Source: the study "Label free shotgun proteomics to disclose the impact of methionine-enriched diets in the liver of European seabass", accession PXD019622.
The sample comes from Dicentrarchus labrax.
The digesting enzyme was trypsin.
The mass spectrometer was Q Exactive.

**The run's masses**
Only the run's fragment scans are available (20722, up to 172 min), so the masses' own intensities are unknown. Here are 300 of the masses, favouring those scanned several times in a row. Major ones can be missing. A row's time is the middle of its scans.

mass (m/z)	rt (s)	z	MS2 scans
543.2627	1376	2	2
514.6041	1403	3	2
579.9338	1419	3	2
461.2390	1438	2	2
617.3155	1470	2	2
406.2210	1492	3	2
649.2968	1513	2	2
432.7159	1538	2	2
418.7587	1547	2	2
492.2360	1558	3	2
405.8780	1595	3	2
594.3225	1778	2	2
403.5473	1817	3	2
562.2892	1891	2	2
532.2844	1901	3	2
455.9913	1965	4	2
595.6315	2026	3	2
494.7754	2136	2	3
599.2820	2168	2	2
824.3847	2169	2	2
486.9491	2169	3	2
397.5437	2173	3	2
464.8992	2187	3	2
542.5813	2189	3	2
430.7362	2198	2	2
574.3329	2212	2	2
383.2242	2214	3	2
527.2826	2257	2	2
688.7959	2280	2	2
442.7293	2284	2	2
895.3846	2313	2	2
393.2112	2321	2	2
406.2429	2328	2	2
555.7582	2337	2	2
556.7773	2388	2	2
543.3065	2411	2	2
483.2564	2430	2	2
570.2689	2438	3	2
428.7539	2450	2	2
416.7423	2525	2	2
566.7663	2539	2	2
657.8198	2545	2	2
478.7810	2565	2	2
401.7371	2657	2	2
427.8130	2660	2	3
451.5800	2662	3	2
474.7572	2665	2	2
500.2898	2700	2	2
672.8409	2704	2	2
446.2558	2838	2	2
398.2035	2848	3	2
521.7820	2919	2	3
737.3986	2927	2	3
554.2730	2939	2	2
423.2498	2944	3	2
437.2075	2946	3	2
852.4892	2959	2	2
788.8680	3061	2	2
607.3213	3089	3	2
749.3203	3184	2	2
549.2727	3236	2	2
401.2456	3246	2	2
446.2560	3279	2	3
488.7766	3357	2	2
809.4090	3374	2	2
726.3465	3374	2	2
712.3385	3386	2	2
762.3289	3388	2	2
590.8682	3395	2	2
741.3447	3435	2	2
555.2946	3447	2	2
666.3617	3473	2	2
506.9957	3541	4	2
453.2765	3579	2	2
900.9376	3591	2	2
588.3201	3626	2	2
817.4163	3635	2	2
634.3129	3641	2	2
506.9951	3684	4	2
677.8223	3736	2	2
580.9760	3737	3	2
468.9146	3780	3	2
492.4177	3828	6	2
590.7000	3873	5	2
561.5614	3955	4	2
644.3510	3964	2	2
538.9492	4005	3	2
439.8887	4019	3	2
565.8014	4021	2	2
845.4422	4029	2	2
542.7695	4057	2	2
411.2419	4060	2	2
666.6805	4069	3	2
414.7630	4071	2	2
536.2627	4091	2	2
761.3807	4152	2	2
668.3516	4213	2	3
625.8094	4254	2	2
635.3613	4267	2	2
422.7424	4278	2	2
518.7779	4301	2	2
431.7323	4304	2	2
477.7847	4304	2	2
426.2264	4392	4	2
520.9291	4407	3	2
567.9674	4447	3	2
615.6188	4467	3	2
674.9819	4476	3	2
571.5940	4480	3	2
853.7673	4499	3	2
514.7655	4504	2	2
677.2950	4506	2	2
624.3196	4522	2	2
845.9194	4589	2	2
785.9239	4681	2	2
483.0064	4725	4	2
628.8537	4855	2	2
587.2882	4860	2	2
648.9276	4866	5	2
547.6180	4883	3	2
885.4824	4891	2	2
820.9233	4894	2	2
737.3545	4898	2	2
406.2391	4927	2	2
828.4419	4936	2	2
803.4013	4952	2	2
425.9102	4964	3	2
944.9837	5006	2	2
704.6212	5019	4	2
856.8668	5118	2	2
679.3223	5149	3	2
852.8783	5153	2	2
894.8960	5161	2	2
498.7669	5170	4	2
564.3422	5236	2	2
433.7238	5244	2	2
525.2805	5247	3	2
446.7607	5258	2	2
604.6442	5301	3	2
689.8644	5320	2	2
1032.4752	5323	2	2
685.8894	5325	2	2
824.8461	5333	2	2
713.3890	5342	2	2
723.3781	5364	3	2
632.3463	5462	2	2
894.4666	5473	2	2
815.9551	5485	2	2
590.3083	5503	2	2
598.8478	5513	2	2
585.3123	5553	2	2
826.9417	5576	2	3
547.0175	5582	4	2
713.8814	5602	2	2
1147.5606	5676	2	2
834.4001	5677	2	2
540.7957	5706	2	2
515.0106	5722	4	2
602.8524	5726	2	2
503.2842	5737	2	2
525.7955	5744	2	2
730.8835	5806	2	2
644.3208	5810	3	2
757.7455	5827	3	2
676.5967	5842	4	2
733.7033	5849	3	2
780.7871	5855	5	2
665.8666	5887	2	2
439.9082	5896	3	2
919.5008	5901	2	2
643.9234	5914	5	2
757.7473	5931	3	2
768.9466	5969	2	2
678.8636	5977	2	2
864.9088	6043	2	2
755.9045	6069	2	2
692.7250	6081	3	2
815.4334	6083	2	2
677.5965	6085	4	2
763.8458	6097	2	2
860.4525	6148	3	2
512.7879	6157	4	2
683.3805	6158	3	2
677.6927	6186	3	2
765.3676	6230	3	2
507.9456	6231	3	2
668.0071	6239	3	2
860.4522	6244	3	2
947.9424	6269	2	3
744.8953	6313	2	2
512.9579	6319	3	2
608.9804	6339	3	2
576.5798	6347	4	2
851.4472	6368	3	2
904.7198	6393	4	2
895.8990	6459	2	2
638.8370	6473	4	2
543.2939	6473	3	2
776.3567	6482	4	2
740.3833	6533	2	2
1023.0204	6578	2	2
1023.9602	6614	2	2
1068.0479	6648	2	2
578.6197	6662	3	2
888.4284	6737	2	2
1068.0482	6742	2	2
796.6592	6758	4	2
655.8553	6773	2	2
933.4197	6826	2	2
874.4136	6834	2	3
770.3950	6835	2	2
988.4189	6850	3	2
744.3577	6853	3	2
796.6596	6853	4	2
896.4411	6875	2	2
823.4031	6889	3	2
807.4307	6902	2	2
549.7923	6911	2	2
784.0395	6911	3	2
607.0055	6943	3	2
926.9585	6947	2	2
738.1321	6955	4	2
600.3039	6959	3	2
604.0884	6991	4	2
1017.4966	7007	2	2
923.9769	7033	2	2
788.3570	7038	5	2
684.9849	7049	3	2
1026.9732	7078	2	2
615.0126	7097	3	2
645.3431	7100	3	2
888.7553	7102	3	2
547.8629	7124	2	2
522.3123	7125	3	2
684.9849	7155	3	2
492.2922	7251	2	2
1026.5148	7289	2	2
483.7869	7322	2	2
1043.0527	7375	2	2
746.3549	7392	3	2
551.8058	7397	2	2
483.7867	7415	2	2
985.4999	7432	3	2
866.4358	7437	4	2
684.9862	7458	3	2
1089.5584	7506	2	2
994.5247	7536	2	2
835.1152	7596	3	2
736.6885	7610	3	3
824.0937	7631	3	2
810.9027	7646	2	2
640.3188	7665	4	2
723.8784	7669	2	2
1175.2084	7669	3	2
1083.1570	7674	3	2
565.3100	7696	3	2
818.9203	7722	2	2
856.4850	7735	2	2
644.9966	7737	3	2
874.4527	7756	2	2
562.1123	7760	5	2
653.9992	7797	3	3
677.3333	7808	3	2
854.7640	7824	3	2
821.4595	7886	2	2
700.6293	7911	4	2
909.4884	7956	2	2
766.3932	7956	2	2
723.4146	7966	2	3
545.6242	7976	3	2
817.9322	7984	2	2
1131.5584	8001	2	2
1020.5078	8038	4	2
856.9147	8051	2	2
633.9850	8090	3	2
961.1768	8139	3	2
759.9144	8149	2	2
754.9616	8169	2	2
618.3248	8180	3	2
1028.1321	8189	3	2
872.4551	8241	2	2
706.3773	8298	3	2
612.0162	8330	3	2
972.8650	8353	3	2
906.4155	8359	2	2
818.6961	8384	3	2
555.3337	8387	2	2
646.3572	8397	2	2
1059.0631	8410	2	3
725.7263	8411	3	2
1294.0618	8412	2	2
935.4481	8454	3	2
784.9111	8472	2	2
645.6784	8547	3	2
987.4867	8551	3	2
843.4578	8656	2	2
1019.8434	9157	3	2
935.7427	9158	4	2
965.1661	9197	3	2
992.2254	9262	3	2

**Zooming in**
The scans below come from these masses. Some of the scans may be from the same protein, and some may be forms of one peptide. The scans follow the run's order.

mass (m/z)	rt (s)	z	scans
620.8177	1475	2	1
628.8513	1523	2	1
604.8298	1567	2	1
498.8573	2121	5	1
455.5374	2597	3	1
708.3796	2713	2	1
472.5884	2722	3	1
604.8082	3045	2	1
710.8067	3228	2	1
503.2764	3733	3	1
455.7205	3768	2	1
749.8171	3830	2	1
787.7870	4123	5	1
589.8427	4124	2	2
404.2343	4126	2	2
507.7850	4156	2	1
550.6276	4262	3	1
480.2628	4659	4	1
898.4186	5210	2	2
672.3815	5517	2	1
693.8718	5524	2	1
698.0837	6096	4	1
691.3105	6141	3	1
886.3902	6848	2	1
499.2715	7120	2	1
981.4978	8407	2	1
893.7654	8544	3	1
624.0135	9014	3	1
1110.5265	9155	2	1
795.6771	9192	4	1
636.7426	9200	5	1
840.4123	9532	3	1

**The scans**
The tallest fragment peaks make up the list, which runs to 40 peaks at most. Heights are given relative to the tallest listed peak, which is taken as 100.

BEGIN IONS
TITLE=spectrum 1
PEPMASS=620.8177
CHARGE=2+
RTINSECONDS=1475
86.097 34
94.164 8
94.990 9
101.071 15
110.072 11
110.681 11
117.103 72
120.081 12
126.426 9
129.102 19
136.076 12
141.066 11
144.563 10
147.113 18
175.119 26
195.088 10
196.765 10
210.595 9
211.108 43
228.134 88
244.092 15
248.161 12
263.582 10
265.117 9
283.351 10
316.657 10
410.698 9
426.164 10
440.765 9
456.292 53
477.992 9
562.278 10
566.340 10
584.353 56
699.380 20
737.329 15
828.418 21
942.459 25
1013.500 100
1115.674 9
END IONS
Peptide matches:
1) VQANEDQPAIR, confident, 99%
What each peak is:
mz,ion
175.119,y1
456.292,y4
584.353,y5
699.380,y6
828.418,y7
942.459,y8
1013.500,y9
228.134,b2
562.278,y10-H2O 2+
211.108,b2-NH3
244.092,int(NE)
86.097,immonium L/I
101.071,immonium Q

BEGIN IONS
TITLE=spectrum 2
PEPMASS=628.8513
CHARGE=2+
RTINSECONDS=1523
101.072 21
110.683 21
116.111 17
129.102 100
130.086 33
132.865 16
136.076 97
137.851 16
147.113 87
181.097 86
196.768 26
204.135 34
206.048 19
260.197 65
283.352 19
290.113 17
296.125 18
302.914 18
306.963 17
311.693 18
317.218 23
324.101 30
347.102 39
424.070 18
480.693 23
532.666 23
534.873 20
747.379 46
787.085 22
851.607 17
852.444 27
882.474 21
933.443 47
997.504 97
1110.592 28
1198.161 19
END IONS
Peptide matches: unknown

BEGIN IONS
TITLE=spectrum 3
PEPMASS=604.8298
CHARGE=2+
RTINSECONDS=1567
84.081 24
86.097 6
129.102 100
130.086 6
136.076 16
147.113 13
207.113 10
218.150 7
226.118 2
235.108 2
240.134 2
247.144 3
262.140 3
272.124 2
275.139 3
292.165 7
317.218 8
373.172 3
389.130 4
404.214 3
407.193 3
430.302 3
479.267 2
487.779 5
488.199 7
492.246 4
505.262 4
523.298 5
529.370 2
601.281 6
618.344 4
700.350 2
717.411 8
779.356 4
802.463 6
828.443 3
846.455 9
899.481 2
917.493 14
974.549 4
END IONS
Peptide matches:
1) YKDSADVIVAK, confident, 99%
What each peak is:
mz,ion
147.113,y1
218.150,y2
317.218,y3
430.302,y4
529.370,y5
802.463,y8
917.493,y9
523.298,y10 2+
292.165,b2
407.193,b3
779.356,b7
129.102,y1-H2O
130.086,y1-NH3
899.481,y9-H2O
275.139,b2-NH3
373.172,int(SADV)
389.130,int(DSAD)
84.081,immonium K-NH3
86.097,immonium L/I
136.076,immonium Y

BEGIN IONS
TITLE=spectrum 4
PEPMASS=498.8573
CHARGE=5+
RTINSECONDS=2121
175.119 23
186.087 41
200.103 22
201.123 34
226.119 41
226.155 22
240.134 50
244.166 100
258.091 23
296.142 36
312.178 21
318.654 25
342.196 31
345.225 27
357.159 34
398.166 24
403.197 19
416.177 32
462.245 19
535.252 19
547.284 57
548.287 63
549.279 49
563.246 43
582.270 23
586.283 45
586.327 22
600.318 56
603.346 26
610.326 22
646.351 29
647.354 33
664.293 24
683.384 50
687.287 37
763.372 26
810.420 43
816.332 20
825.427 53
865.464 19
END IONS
Peptide matches:
1) GDKDFTPAAAQVAHQKPQPC(+57.02)VPK, probable, 90%
What each peak is:
mz,ion
244.166,y2
600.318,y5
825.427,y7
865.464,y16 2+
416.177,b4
563.246,b5
664.293,b6
226.155,y2-H2O
398.166,b4-H2O
535.252,a5
240.134,int(PAA)
357.159,int(PC(+57.02)V)
582.270,int(PQPC(+57.02)V)

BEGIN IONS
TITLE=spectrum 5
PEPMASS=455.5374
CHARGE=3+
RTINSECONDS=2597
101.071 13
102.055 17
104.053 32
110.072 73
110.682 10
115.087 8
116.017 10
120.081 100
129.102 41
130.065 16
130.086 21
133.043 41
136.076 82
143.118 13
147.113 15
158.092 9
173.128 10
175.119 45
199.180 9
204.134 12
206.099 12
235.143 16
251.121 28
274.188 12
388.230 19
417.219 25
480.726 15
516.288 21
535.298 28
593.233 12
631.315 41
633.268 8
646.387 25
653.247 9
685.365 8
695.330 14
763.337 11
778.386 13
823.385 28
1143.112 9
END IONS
Peptide matches:
1) C(+57.02)PFHGAC(+57.02)FNVR, confident, 99%
What each peak is:
mz,ion
175.119,y1
274.188,y2
388.230,y3
535.298,y4
695.330,y5
823.385,y7
480.726,y8 2+
158.092,y1-NH3
133.043,a1
110.072,immonium H
120.081,immonium F
Probably co-isolated: MFDVGGQR/2 at m/z 455.22, with y4 417.219, y5 516.288, y6 631.315, y7 778.386

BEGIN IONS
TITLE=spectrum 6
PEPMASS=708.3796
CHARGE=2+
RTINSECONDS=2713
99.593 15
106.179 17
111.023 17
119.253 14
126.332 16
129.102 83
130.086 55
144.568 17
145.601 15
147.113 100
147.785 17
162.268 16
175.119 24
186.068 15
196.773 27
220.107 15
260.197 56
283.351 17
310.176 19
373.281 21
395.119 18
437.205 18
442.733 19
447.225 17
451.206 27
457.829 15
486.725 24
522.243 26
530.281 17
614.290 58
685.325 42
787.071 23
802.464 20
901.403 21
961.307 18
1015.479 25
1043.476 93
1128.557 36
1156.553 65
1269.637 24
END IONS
Peptide matches:
1) RDVAGDASEAALLK, confident, 99%
What each peak is:
mz,ion
147.113,y1
260.197,y2
373.281,y3
802.464,y8
614.290,b6
685.325,b7
901.403,b9
451.206,b9 2+
486.725,b10 2+
1043.476,b11
522.243,b11 2+
1156.553,b12
1269.637,b13
129.102,y1-H2O
130.086,y1-NH3
1015.479,a11
1128.557,a12

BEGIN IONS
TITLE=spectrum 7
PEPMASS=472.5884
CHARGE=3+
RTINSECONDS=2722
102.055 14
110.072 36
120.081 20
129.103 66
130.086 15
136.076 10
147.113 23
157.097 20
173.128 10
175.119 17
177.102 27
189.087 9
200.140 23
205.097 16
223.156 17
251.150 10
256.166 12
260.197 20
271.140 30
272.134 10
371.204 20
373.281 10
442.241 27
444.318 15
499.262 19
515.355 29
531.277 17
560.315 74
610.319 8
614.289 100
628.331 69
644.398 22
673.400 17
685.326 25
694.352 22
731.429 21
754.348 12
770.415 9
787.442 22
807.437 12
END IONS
Same neutral mass as scan 6, in a different charge state and at about the same time. Shared peaks include that scan's b6, b7, y1, y2 and y3.
Peptide matches:
1) RDVAGDASEAALLK, confident, 99%
What each peak is:
mz,ion
147.113,y1
260.197,y2
373.281,y3
444.318,y4
515.355,y5
644.398,y6
731.429,y7
272.134,b2
371.204,b3
442.241,b4
499.262,b5
614.289,b6
685.326,b7
129.103,y1-H2O
130.086,y1-NH3
177.102,b3-H2O 2+
754.348,b8-H2O
256.166,int(AAL)
102.055,immonium E

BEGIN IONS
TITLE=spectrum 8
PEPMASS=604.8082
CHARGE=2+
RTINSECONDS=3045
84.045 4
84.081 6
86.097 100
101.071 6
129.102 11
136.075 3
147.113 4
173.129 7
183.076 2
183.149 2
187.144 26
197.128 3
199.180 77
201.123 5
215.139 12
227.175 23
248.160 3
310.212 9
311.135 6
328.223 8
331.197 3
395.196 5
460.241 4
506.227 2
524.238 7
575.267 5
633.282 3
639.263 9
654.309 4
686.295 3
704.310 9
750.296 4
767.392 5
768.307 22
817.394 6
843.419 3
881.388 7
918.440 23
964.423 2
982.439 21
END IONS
Peptide matches:
1) LITLEDEM(+15.99)TK, confident, 99%
What each peak is:
mz,ion
147.113,y1
248.160,y2
395.196,y3
524.238,y4
639.263,y5
768.307,y6
881.388,y7
982.439,y8
227.175,b2
328.223,b3
129.102,y1-H2O
331.197,y3-CH4SO
460.241,y4-CH4SO
506.227,y4-H2O
575.267,y5-CH4SO
704.310,y6-CH4SO
750.296,y6-H2O
817.394,y7-CH4SO
918.440,y8-CH4SO
964.423,y8-H2O
310.212,b3-H2O
199.180,a2
187.144,int(IT-CO)
197.128,int(IT-H2O)
215.139,int(IT)
84.045,immonium E-H2O
84.081,immonium K-NH3
86.097,immonium L/I

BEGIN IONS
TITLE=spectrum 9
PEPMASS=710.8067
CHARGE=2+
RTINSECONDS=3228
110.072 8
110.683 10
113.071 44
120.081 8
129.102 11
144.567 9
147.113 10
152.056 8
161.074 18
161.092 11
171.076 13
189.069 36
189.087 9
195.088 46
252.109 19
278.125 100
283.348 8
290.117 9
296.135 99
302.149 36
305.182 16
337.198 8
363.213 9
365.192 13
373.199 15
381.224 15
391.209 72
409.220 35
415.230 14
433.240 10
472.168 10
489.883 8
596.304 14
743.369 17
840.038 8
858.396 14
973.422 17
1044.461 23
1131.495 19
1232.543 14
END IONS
Peptide matches:
1) GMTSADDFYQGTK, confident, 99%
What each peak is:
mz,ion
147.113,y1
305.182,y3
433.240,y4
596.304,y5
743.369,y6
858.396,y7
973.422,y8
1044.461,y9
1131.495,y10
1232.543,y11
189.069,b2
290.117,b3
129.102,y1-H2O
415.230,y4-H2O
161.074,a2
120.081,immonium F

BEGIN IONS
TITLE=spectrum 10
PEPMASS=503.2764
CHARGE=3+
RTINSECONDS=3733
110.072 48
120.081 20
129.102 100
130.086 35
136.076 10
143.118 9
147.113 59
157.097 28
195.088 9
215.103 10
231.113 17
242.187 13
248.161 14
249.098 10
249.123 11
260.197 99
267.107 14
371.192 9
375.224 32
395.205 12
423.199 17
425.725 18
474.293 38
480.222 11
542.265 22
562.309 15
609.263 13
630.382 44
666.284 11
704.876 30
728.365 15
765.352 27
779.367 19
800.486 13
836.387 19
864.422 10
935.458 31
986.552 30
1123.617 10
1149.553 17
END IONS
Peptide matches:
1) VGVEHGEGLGVVDLK, confident, 99%
What each peak is:
mz,ion
147.113,y1
260.197,y2
375.224,y3
474.293,y4
630.382,y6
800.486,y8
986.552,y10
1123.617,y11
562.309,y11 2+
704.876,y14 2+
157.097,b2
765.352,b8
935.458,b10
130.086,y1-NH3
242.187,y2-H2O
129.102,a2
195.088,int(HG)
215.103,int(VD)
249.098,int(EH-H2O)
267.107,int(EH)
371.192,int(GVVD)
423.199,int(GVEH)
110.072,immonium H

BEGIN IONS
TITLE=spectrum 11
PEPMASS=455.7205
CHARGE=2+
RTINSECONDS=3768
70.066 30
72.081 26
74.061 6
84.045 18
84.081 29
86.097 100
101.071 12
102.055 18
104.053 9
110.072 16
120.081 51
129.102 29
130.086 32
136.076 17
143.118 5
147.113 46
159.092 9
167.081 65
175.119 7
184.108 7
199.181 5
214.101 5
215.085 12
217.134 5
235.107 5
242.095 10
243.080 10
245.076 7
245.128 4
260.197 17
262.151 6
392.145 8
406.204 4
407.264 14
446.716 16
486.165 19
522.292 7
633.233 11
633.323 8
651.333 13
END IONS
Peptide matches:
1) QMEDFLK, confident, 99%
What each peak is:
mz,ion
147.113,y1
260.197,y2
407.264,y3
522.292,y4
651.333,y5
129.102,y1-H2O
130.086,y1-NH3
633.323,y5-H2O
242.095,b2-H2O
243.080,b2-NH3
486.165,b4-H2O
633.233,b5-H2O
101.071,a1
446.716,p-H2O 2+
245.076,int(ED)
392.145,int(EDF)
84.045,immonium E-H2O
84.081,immonium K-NH3
86.097,immonium L/I
102.055,immonium E
104.053,immonium M
120.081,immonium F

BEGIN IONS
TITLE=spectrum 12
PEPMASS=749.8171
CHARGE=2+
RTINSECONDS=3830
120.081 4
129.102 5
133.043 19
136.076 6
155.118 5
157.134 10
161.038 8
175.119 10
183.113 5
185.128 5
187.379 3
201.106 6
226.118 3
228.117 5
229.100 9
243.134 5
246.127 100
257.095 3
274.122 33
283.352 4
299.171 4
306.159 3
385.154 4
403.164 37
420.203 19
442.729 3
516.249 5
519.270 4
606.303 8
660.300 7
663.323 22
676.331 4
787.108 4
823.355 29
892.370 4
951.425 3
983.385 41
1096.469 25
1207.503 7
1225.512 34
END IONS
Peptide matches:
1) C(+57.02)IELC(+57.02)C(+57.02)GSVGGMR, confident, 99%
What each peak is:
mz,ion
175.119,y1
306.159,y2
420.203,y4
519.270,y5
606.303,y6
663.323,y7
823.355,y8
983.385,y9
1096.469,y10
1225.512,y11
274.122,b2
403.164,b3
516.249,b4
1207.503,y11-H2O
385.154,b3-H2O
133.043,a1
246.127,a2
243.134,int(IE)

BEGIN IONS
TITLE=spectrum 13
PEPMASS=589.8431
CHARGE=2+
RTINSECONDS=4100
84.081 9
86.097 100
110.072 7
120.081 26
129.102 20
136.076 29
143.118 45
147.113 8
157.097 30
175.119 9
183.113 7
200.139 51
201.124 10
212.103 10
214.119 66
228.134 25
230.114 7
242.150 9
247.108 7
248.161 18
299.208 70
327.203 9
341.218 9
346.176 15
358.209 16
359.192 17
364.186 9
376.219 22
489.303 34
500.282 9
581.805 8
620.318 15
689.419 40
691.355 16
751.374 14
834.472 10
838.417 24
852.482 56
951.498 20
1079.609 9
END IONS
Peptide matches:
1) VGGIYTVIQTK, confident, 99%
What each peak is:
mz,ion
147.113,y1
248.161,y2
376.219,y3
489.303,y4
689.419,y6
852.482,y7
1079.609,y10
157.097,b2
214.119,b3
327.203,b4
358.209,y3-H2O
359.192,y3-NH3
834.472,y7-H2O
129.102,a2
299.208,a4
183.113,int(TV-H2O)
201.124,int(TV)
212.103,int(QT-H2O)
228.134,int(GGI)
230.114,int(QT)
242.150,int(IQ)
341.218,int(VIQ)
346.176,int(YTV-H2O)
364.186,int(YTV)
84.081,immonium K-NH3
86.097,immonium L/I
136.076,immonium Y

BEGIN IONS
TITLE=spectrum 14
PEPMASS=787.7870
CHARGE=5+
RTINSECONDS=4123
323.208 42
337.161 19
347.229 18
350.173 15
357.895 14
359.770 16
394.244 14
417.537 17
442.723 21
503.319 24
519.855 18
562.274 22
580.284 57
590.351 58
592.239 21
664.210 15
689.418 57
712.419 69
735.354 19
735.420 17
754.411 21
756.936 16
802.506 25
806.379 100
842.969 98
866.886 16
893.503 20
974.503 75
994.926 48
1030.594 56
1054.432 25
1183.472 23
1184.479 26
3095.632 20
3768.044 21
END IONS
Peptide matches:
1) HQAAATPEPPQKDDDEEEYVSSSPPKAPMIVSGVVTK, probable, 90%
What each peak is:
mz,ion
347.229,y3
503.319,y5
590.351,y6
689.418,y7
802.506,y8
1030.594,y10
712.419,y14 2+
842.969,y17 2+
337.161,b3
580.284,b6
806.379,b8
994.926,b18 2+
562.274,b6-H2O
323.208,int(PPK)
350.173,int(YVS)
394.244,int(PPKA)

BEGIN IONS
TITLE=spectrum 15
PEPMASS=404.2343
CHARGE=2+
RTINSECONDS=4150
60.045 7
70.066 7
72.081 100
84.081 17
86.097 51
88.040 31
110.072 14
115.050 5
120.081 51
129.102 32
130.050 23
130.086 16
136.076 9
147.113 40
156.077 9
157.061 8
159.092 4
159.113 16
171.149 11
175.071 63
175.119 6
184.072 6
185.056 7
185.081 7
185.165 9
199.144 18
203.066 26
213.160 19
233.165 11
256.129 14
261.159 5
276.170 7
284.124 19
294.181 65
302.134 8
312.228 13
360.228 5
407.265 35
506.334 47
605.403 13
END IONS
Peptide matches:
1) DSVVLFK, confident, 99%
What each peak is:
mz,ion
147.113,y1
294.181,y2
407.265,y3
506.334,y4
605.403,y5
203.066,b2
302.134,b3
129.102,y1-H2O
130.086,y1-NH3
276.170,y2-H2O
185.056,b2-H2O
284.124,b3-H2O
88.040,a1
175.071,a2
171.149,int(VV-CO)
185.165,int(VL-CO)
199.144,int(VV)
213.160,int(VL)
233.165,int(LF-CO)
261.159,int(LF)
312.228,int(VVL)
360.228,int(VLF)
60.045,immonium S
72.081,immonium V
84.081,immonium K-NH3
86.097,immonium L/I
120.081,immonium F

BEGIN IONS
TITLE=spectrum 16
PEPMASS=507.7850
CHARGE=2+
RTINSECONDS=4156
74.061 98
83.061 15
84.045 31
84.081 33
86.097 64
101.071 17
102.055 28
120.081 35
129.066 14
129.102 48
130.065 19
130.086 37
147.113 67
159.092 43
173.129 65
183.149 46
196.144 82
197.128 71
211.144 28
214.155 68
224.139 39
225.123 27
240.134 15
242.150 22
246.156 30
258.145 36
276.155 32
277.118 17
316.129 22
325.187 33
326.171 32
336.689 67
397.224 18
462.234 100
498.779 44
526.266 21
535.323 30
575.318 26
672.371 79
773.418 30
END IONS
Peptide matches:
1) QLTPIWEK, confident, 99%
What each peak is:
mz,ion
147.113,y1
276.155,y2
462.234,y3
575.318,y4
672.371,y5
336.689,y5 2+
773.418,y6
242.150,b2
129.102,y1-H2O
130.086,y1-NH3
258.145,y2-H2O
224.139,b2-H2O
225.123,b2-NH3
325.187,b3-H2O
326.171,b3-NH3
535.323,b5-H2O
101.071,a1
214.155,a2
498.779,p-H2O 2+
183.149,int(PI-CO)
211.144,int(PI)
316.129,int(WE)
397.224,int(PIW)
526.266,int(PIWE)
74.061,immonium T
84.045,immonium E-H2O
84.081,immonium K-NH3
86.097,immonium L/I
102.055,immonium E
159.092,immonium W

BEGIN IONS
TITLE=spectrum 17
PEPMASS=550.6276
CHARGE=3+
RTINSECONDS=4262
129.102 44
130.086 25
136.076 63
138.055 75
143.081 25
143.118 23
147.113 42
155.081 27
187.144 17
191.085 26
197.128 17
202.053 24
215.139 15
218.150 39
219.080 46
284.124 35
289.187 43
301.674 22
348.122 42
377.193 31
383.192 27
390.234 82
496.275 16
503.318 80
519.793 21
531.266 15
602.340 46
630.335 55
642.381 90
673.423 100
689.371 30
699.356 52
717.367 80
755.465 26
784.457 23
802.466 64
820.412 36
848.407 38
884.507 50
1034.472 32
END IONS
Peptide matches:
1) YGRPGVSMEGIITAAK, confident, 99%
What each peak is:
mz,ion
147.113,y1
218.150,y2
289.187,y3
390.234,y4
503.318,y5
673.423,y7
802.466,y8
496.275,y15 3+
377.193,b3
531.266,b5
630.335,b6
717.367,b7
848.407,b8
1034.472,b10
129.102,y1-H2O
130.086,y1-NH3
784.457,y8-H2O
699.356,b7-H2O
602.340,a6
689.371,a7
820.412,a8
143.081,int(AA)
155.081,int(PG)
187.144,int(IT-CO)
191.085,int(SM-CO)
197.128,int(IT-H2O)
215.139,int(IT)
219.080,int(SM)
348.122,int(SME)
136.076,immonium Y

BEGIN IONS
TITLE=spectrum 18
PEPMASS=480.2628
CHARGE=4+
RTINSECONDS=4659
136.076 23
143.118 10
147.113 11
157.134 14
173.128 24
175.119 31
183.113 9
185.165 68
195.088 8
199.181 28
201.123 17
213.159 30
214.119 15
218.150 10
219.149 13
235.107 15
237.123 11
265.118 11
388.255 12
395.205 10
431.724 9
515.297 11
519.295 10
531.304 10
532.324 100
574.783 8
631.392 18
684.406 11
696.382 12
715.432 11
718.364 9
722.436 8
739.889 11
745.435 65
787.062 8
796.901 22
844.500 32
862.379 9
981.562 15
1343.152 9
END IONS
Peptide matches:
1) VLIDGHNSTHVNVPFLR, confident, 99%
What each peak is:
mz,ion
175.119,y1
532.324,y4
631.392,y5
745.435,y6
844.500,y7
981.562,y8
796.901,y14 2+
213.159,b2
515.297,y4-NH3
185.165,a2
195.088,int(GH)
214.119,int(VN)

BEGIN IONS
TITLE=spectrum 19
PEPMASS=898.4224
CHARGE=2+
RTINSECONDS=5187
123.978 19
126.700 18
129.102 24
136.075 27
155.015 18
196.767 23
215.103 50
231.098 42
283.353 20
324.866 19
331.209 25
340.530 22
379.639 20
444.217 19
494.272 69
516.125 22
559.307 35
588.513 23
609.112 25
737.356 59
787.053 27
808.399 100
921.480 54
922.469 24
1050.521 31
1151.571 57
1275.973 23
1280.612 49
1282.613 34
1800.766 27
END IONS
Peptide matches:
1) VDATEETELAQDYGVR, confident, 99%
What each peak is:
mz,ion
331.209,y3
494.272,y4
737.356,y6
808.399,y7
921.480,y8
1050.521,y9
1151.571,y10
1280.612,y11
215.103,b2
231.098,int(TE)
136.075,immonium Y

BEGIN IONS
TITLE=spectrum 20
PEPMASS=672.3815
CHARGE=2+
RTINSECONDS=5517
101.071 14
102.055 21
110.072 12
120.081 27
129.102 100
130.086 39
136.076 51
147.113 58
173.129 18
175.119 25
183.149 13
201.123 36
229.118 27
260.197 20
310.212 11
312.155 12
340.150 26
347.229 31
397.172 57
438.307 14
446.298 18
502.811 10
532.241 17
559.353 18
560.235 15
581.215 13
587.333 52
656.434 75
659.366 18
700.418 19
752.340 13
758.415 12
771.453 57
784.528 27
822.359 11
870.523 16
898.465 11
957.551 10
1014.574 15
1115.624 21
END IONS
Peptide matches: unidentified

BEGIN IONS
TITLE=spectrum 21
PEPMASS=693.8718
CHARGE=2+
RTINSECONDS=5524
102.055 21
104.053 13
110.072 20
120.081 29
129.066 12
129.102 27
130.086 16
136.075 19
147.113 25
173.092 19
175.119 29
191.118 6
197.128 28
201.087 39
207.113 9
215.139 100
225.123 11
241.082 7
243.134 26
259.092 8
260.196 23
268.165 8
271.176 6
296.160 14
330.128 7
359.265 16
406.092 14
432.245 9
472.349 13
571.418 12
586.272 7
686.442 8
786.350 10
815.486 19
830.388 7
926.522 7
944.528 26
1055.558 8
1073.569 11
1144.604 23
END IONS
Peptide matches:
1) EIAEEEDVLVLK, confident, 99%
What each peak is:
mz,ion
147.113,y1
260.196,y2
359.265,y3
472.349,y4
571.418,y5
686.442,y6
815.486,y7
944.528,y8
1073.569,y9
1144.604,y10
243.134,b2
129.102,y1-H2O
130.086,y1-NH3
926.522,y8-H2O
1055.558,y9-H2O
225.123,b2-H2O
296.160,b3-H2O
102.055,a1
215.139,a2
173.092,int(AE-CO)
201.087,int(AE)
241.082,int(EE-H2O)
259.092,int(EE)
330.128,int(AEE)

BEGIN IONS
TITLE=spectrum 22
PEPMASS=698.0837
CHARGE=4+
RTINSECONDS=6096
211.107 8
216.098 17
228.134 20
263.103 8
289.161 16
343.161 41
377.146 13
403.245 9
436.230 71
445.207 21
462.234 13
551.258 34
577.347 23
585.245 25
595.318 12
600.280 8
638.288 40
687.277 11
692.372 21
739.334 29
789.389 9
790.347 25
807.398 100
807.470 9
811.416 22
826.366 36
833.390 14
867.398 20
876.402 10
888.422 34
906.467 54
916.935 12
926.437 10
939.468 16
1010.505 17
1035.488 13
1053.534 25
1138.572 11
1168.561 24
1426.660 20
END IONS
Peptide matches:
1) FVRPSADDFYLDHTSVLSTSDFGGR, confident, 99%
What each peak is:
mz,ion
289.161,y3
436.230,y4
551.258,y5
638.288,y6
739.334,y7
826.366,y8
403.245,b3
888.422,b8
1035.488,b9
1426.660,b12
876.402,b15 2+
867.398,b15-H2O 2+
916.935,b16-H2O 2+
263.103,int(DF)
377.146,int(DFGG)

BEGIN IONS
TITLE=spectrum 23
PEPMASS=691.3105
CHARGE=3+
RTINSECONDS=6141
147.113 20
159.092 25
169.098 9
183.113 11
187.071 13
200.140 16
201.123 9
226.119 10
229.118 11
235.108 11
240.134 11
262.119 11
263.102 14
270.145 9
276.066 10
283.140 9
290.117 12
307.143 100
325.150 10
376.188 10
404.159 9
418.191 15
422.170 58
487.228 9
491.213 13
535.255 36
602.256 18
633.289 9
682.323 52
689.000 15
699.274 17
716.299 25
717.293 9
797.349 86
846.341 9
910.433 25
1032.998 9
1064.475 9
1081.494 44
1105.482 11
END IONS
Peptide matches:
1) GDKWDNFQGNIDFIDC(+57.02)K, confident, 99%
What each peak is:
mz,ion
147.113,y1
307.143,y2
422.170,y3
535.255,y4
682.323,y5
797.349,y6
910.433,y7
1081.494,y9
487.228,b4
602.256,b5
716.299,b6
290.117,y2-NH3
404.159,y3-H2O
1064.475,y9-NH3
283.140,b3-H2O
699.274,b6-NH3
846.341,b7-NH3
201.123,int(ID-CO)
229.118,int(ID)
235.108,int(DF-CO)
262.119,int(NF)
263.102,int(DF)
276.066,int(DC(+57.02))
376.188,int(IDF)
491.213,int(DFID)
159.092,immonium W

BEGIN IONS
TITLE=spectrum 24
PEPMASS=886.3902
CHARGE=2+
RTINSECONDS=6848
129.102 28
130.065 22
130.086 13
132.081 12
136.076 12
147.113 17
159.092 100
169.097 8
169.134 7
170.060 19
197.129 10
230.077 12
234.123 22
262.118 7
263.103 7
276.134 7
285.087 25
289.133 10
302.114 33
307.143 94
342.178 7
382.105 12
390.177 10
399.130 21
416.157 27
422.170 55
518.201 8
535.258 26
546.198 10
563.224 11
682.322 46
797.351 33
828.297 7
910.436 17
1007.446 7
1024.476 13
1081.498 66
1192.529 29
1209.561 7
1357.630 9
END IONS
Relative to scan 23, this peptide measures about 300.14 Da lighter. Recurring here: scan 23's y1, y2, y3, y4, y5, y6, y7 and y9. Shifted by that mass: that scan's b5 to 302.114 (b2 here), b6 to 416.157 (b3 here).
Peptide matches:
1) WDNFQGNIDFIDC(+57.02)K, confident, 99%
What each peak is:
mz,ion
147.113,y1
307.143,y2
422.170,y3
535.258,y4
682.322,y5
797.351,y6
910.436,y7
1024.476,y8
1081.498,y9
1209.561,y10
302.114,b2
416.157,b3
563.224,b4
129.102,y1-H2O
130.086,y1-NH3
289.133,y2-H2O
1007.446,y8-NH3
1192.529,y10-NH3
399.130,b3-NH3
546.198,b4-NH3
230.077,int(DN)
234.123,int(NF-CO)
262.118,int(NF)
263.103,int(DF)
276.134,int(FQ)
390.177,int(NFQ)
159.092,immonium W

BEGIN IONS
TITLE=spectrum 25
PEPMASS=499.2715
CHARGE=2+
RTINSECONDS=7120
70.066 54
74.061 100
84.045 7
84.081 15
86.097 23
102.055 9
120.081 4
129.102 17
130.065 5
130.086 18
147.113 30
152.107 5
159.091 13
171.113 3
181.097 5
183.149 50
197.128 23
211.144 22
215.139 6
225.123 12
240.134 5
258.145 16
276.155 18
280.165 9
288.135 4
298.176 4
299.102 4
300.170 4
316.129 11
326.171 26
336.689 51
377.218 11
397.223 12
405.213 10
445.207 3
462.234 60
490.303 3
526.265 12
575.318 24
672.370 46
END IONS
Against scan 16, the neutral mass is about 17.03 Da lighter. Shared peaks include scan 16's y1, y2, y3, y4, y5 and y5 2+. Moved by the same mass: that scan's b2 to 225.123.
Peptide matches:
1) (-17.03)-QLTPIWEK, confident, 99%
What each peak is:
mz,ion
147.113,y1
276.155,y2
462.234,y3
575.318,y4
672.370,y5
336.689,y5 2+
225.123,b2
326.171,b3
129.102,y1-H2O
130.086,y1-NH3
258.145,y2-H2O
445.207,y3-NH3
405.213,b4-H2O
84.045,a1
197.128,a2
298.176,a3
183.149,int(PI-CO)
211.144,int(PI)
215.139,int(LT)
288.135,int(WE-CO)
300.170,int(IW)
316.129,int(WE)
397.223,int(PIW)
526.265,int(PIWE)
70.066,immonium P
74.061,immonium T
84.081,immonium K-NH3
86.097,immonium L/I
102.055,immonium E
159.091,immonium W

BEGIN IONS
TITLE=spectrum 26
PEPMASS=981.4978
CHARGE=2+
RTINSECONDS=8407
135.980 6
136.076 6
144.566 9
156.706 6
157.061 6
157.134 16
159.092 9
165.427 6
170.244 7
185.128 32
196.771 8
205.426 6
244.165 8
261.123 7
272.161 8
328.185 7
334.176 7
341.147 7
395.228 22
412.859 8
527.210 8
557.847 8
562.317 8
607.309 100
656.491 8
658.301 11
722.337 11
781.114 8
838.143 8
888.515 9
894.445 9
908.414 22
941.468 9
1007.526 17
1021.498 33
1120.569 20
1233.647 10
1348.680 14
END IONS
Peptide matches:
1) IAVGSDADLVLWDPDFTK, confident, 99%
What each peak is:
mz,ion
395.228,y3
607.309,y5
722.337,y6
908.414,y7
1021.498,y8
1120.569,y9
1233.647,y10
1348.680,y11
185.128,b2
157.134,a2
328.185,int(DLV)
159.092,immonium W

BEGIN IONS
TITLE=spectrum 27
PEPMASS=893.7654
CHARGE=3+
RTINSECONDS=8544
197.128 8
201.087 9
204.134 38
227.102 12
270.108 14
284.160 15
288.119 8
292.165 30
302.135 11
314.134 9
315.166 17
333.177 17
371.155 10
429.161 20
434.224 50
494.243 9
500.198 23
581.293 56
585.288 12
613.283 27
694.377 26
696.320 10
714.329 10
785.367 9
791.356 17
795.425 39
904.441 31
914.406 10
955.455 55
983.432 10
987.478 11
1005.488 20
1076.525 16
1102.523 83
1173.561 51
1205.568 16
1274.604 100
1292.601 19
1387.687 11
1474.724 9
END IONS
Peptide matches:
1) YKPESDAITAESITAFC(+57.02)TLFTEGK, confident, 99%
What each peak is:
mz,ion
204.134,y2
333.177,y3
434.224,y4
581.293,y5
694.377,y6
795.425,y7
955.455,y8
1102.523,y9
1173.561,y10
1274.604,y11
1387.687,y12
1474.724,y13
292.165,b2
791.356,b7
904.441,b8
1005.488,b9
1076.525,b10
1205.568,b11
1292.601,b12
315.166,y3-H2O
987.478,b9-H2O
494.243,b9-H2O 2+
201.087,int(AE)
227.102,int(PE)
270.108,int(AES-H2O)
288.119,int(AES)
302.135,int(TAE)
314.134,int(PES)
429.161,int(PESD)
500.198,int(PESDA)
613.283,int(PESDAI)

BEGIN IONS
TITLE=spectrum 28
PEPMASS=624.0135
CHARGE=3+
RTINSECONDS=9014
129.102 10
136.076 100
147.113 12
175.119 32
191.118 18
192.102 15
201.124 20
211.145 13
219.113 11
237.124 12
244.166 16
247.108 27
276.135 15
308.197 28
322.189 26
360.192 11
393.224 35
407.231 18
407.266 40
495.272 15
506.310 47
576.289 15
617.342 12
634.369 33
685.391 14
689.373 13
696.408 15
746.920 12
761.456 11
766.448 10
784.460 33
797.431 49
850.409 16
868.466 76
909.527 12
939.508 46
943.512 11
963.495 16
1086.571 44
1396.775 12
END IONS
Peptide matches:
1) YTLPPLVFAAYQLAFR, confident, 99%
What each peak is:
mz,ion
175.119,y1
322.189,y2
393.224,y3
506.310,y4
634.369,y5
797.431,y6
868.466,y7
939.508,y8
1086.571,y9
746.920,y13 2+
685.391,b6
784.460,b7
617.342,y5-NH3
247.108,b2-H2O
360.192,b3-H2O
766.448,b7-H2O
237.124,a2
191.118,int(FA-CO)
211.145,int(LP)
219.113,int(FA)
308.197,int(LPP)
407.266,int(PPLV)
136.076,immonium Y

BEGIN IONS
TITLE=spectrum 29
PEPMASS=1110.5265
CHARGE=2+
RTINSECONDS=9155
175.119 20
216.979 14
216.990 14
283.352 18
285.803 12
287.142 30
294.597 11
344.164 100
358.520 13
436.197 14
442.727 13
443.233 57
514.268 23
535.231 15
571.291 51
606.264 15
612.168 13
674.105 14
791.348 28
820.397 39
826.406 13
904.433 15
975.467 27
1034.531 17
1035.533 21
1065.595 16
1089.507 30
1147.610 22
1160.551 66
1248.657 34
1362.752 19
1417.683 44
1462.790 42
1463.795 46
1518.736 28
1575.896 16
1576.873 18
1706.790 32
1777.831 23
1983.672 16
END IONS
Peptide matches:
1) (+42.01)-MLGVAGMTGSIANALANAAC(+57.02)ER, probable, 90%
What each peak is:
mz,ion
175.119,y1
535.231,y4
606.264,y5
791.348,y7
904.433,y8
975.467,y9
1089.507,y10
1160.551,y11
1417.683,y14
1518.736,y15
1706.790,y17
1777.831,y18
287.142,b2
344.164,b3
443.233,b4
514.268,b5
571.291,b6

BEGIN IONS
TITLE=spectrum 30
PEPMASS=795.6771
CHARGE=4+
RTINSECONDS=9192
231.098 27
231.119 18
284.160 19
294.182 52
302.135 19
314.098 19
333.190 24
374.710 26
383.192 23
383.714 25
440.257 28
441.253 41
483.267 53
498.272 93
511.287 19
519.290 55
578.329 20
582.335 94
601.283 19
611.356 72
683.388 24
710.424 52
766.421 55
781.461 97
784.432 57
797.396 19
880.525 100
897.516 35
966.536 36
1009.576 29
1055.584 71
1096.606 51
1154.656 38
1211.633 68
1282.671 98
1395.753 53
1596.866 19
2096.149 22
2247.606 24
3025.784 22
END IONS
Peptide matches:
1) RTGPAVTTLSAVTEAESLIADSEVAVIGFFK, confident, 99%
What each peak is:
mz,ion
294.182,y2
441.253,y3
498.272,y4
611.356,y5
710.424,y6
781.461,y7
880.525,y8
1009.576,y9
1096.606,y10
1211.633,y11
1282.671,y12
1395.753,y13
483.267,b5
582.335,b6
683.388,b7
784.432,b8
897.516,b9
1055.584,b11
1154.656,b12
333.190,b7-H2O 2+
766.421,b8-H2O
383.714,b8-H2O 2+
440.257,b9-H2O 2+
966.536,b10-H2O
519.290,b11-H2O 2+
231.098,int(TE)
302.135,int(TEA)

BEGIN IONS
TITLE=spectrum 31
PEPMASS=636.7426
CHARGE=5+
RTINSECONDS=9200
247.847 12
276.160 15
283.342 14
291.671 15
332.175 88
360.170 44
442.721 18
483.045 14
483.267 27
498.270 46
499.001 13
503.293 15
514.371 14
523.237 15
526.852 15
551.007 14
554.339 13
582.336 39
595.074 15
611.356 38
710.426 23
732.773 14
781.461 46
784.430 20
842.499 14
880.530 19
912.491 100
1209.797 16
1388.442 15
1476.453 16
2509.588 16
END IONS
The same neutral mass as scan 30, in a different charge state and at about the same time. The peaks in common include that scan's b5, b6, b8, y4, y5, y6, y7 and y8.
Peptide matches:
1) RTGPAVTTLSAVTEAESLIADSEVAVIGFFK, probable, 90%
What each peak is:
mz,ion
498.270,y4
611.356,y5
710.426,y6
781.461,y7
880.530,y8
483.267,b5
582.336,b6
291.671,b6 2+
784.430,b8
554.339,a6

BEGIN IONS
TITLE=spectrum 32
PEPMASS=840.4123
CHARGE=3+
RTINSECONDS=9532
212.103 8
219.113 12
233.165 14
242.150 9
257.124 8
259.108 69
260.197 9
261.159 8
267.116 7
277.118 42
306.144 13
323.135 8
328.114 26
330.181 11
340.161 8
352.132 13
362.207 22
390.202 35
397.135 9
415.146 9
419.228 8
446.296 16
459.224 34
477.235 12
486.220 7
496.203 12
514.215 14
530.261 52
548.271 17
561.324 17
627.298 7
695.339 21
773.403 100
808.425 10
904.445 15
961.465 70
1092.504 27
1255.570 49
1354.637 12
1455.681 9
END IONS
Peptide matches:
1) (+42.01)-SFISAFLQQTVYMGMPDDSVLK, confident, 99%
What each peak is:
mz,ion
260.197,y2
446.296,y4
561.324,y5
773.403,y7
904.445,y8
961.465,y9
1092.504,y10
1255.570,y11
1354.637,y12
1455.681,y13
277.118,b2
390.202,b3
477.235,b4
548.271,b5
695.339,b6
808.425,b7
259.108,b2-H2O
459.224,b4-H2O
530.261,b5-H2O
362.207,a3
219.113,int(AF)
233.165,int(FI-CO)
242.150,int(LQ)
257.124,int(QQ)
261.159,int(FI)
306.144,int(SAF)
328.114,int(PDD)
352.132,int(YMG)
415.146,int(PDDS)
419.228,int(FISA)
514.215,int(PDDSV)
627.298,int(PDDSVL)

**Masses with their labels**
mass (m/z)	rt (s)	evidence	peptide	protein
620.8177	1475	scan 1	VQANEDQPAIR	Bile salt export pump (A0A8C4HBF1)
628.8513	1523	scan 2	no label	-
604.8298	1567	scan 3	YKDSADVIVAK	PDI
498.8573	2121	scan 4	GDKDFTPAAAQVAHQKPQPC(+57.02)VPK	DAP1
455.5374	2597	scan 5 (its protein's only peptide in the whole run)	C(+57.02)PFHGAC(+57.02)FNVR	aifm4 (rests on one peptide)
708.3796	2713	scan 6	RDVAGDASEAALLK	Sodium/potassium-transporting ATPase subunit alpha (A0A0H4U807)
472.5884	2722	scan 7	RDVAGDASEAALLK	Sodium/potassium-transporting ATPase subunit alpha (A0A0H4U807)
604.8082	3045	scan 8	LITLEDEM(+15.99)TK	PDI
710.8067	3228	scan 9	GMTSADDFYQGTK	dpysl2b
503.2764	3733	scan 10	VGVEHGEGLGVVDLK	Fumarylacetoacetate hydrolase domain containing 2A (A0A8C4IHH5)
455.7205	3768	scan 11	QMEDFLK	a variant or close relative of Hcy-binding domain-containing protein (A0A8C4NYQ9)
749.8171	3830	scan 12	C(+57.02)IELC(+57.02)C(+57.02)GSVGGMR	Sodium/potassium-transporting ATPase subunit alpha (A0A0H4U807)
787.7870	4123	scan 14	HQAAATPEPPQKDDDEEEYVSSSPPKAPMIVSGVVTK	DAP1
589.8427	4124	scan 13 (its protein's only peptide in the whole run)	VGGIYTVIQTK	Glycogen [starch] synthase (A0A8C4IFM4) (rests on one peptide)
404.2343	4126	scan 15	DSVVLFK	PDI
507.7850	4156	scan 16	QLTPIWEK	PDI
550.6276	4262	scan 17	YGRPGVSMEGIITAAK	Bile salt export pump (A0A8C4HBF1)
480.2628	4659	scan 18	VLIDGHNSTHVNVPFLR	Bile salt export pump (A0A8C4HBF1)
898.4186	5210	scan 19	VDATEETELAQDYGVR	PDI
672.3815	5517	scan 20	no label	-
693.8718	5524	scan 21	EIAEEEDVLVLK	PDI
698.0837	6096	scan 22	FVRPSADDFYLDHTSVLSTSDFGGR	arhgap35a
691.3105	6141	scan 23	GDKWDNFQGNIDFIDC(+57.02)K	Bile salt export pump (A0A8C4HBF1)
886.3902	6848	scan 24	WDNFQGNIDFIDC(+57.02)K	Bile salt export pump (A0A8C4HBF1)
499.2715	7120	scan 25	(-17.03)-QLTPIWEK	PDI
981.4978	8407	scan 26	IAVGSDADLVLWDPDFTK	dpysl2b
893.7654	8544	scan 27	YKPESDAITAESITAFC(+57.02)TLFTEGK	PDI
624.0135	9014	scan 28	YTLPPLVFAAYQLAFR	vps35
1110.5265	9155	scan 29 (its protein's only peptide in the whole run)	(+42.01)-MLGVAGMTGSIANALANAAC(+57.02)ER	lims1 (rests on one peptide)
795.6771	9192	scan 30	RTGPAVTTLSAVTEAESLIADSEVAVIGFFK	PDI
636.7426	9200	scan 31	RTGPAVTTLSAVTEAESLIADSEVAVIGFFK	PDI
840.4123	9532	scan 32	(+42.01)-SFISAFLQQTVYMGMPDDSVLK	anxa1a

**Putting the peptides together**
- Scans 1, 17, 18, 23 and 24: 5 peptides of Bile salt export pump (LOC127378842, A0A8C4HBF1). These scans cover residues 44-54, 551-566, 1111-1127 and 1180-1196 of its 1364 residues.
- Scans 3, 8, 15, 16, 19, 21, 25, 27, 30 and 31: 8 peptides of Protein disulfide-isomerase (PDI, U3LS30). These scans cover residues 17-28, 80-95, 130-160, 199-205, 315-348, 400-407 and 412-422 of its 513 residues.
- Scans 4 and 14: 2 peptides of Death-associated protein (DAP1, E6ZIF3). These scans cover residues 30-89 of its 105 residues.
- Scans 6, 7 and 12: 2 peptides of Sodium/potassium-transporting ATPase subunit alpha (A0A0H4U807). These scans cover residues 447-473 of its 1025 residues.
- Scans 9 and 26: 2 peptides of Dihydropyrimidinase like 2b (dpysl2b, A0A8C4ERD1). These scans cover residues 177-189 and 490-507 of its 661 residues.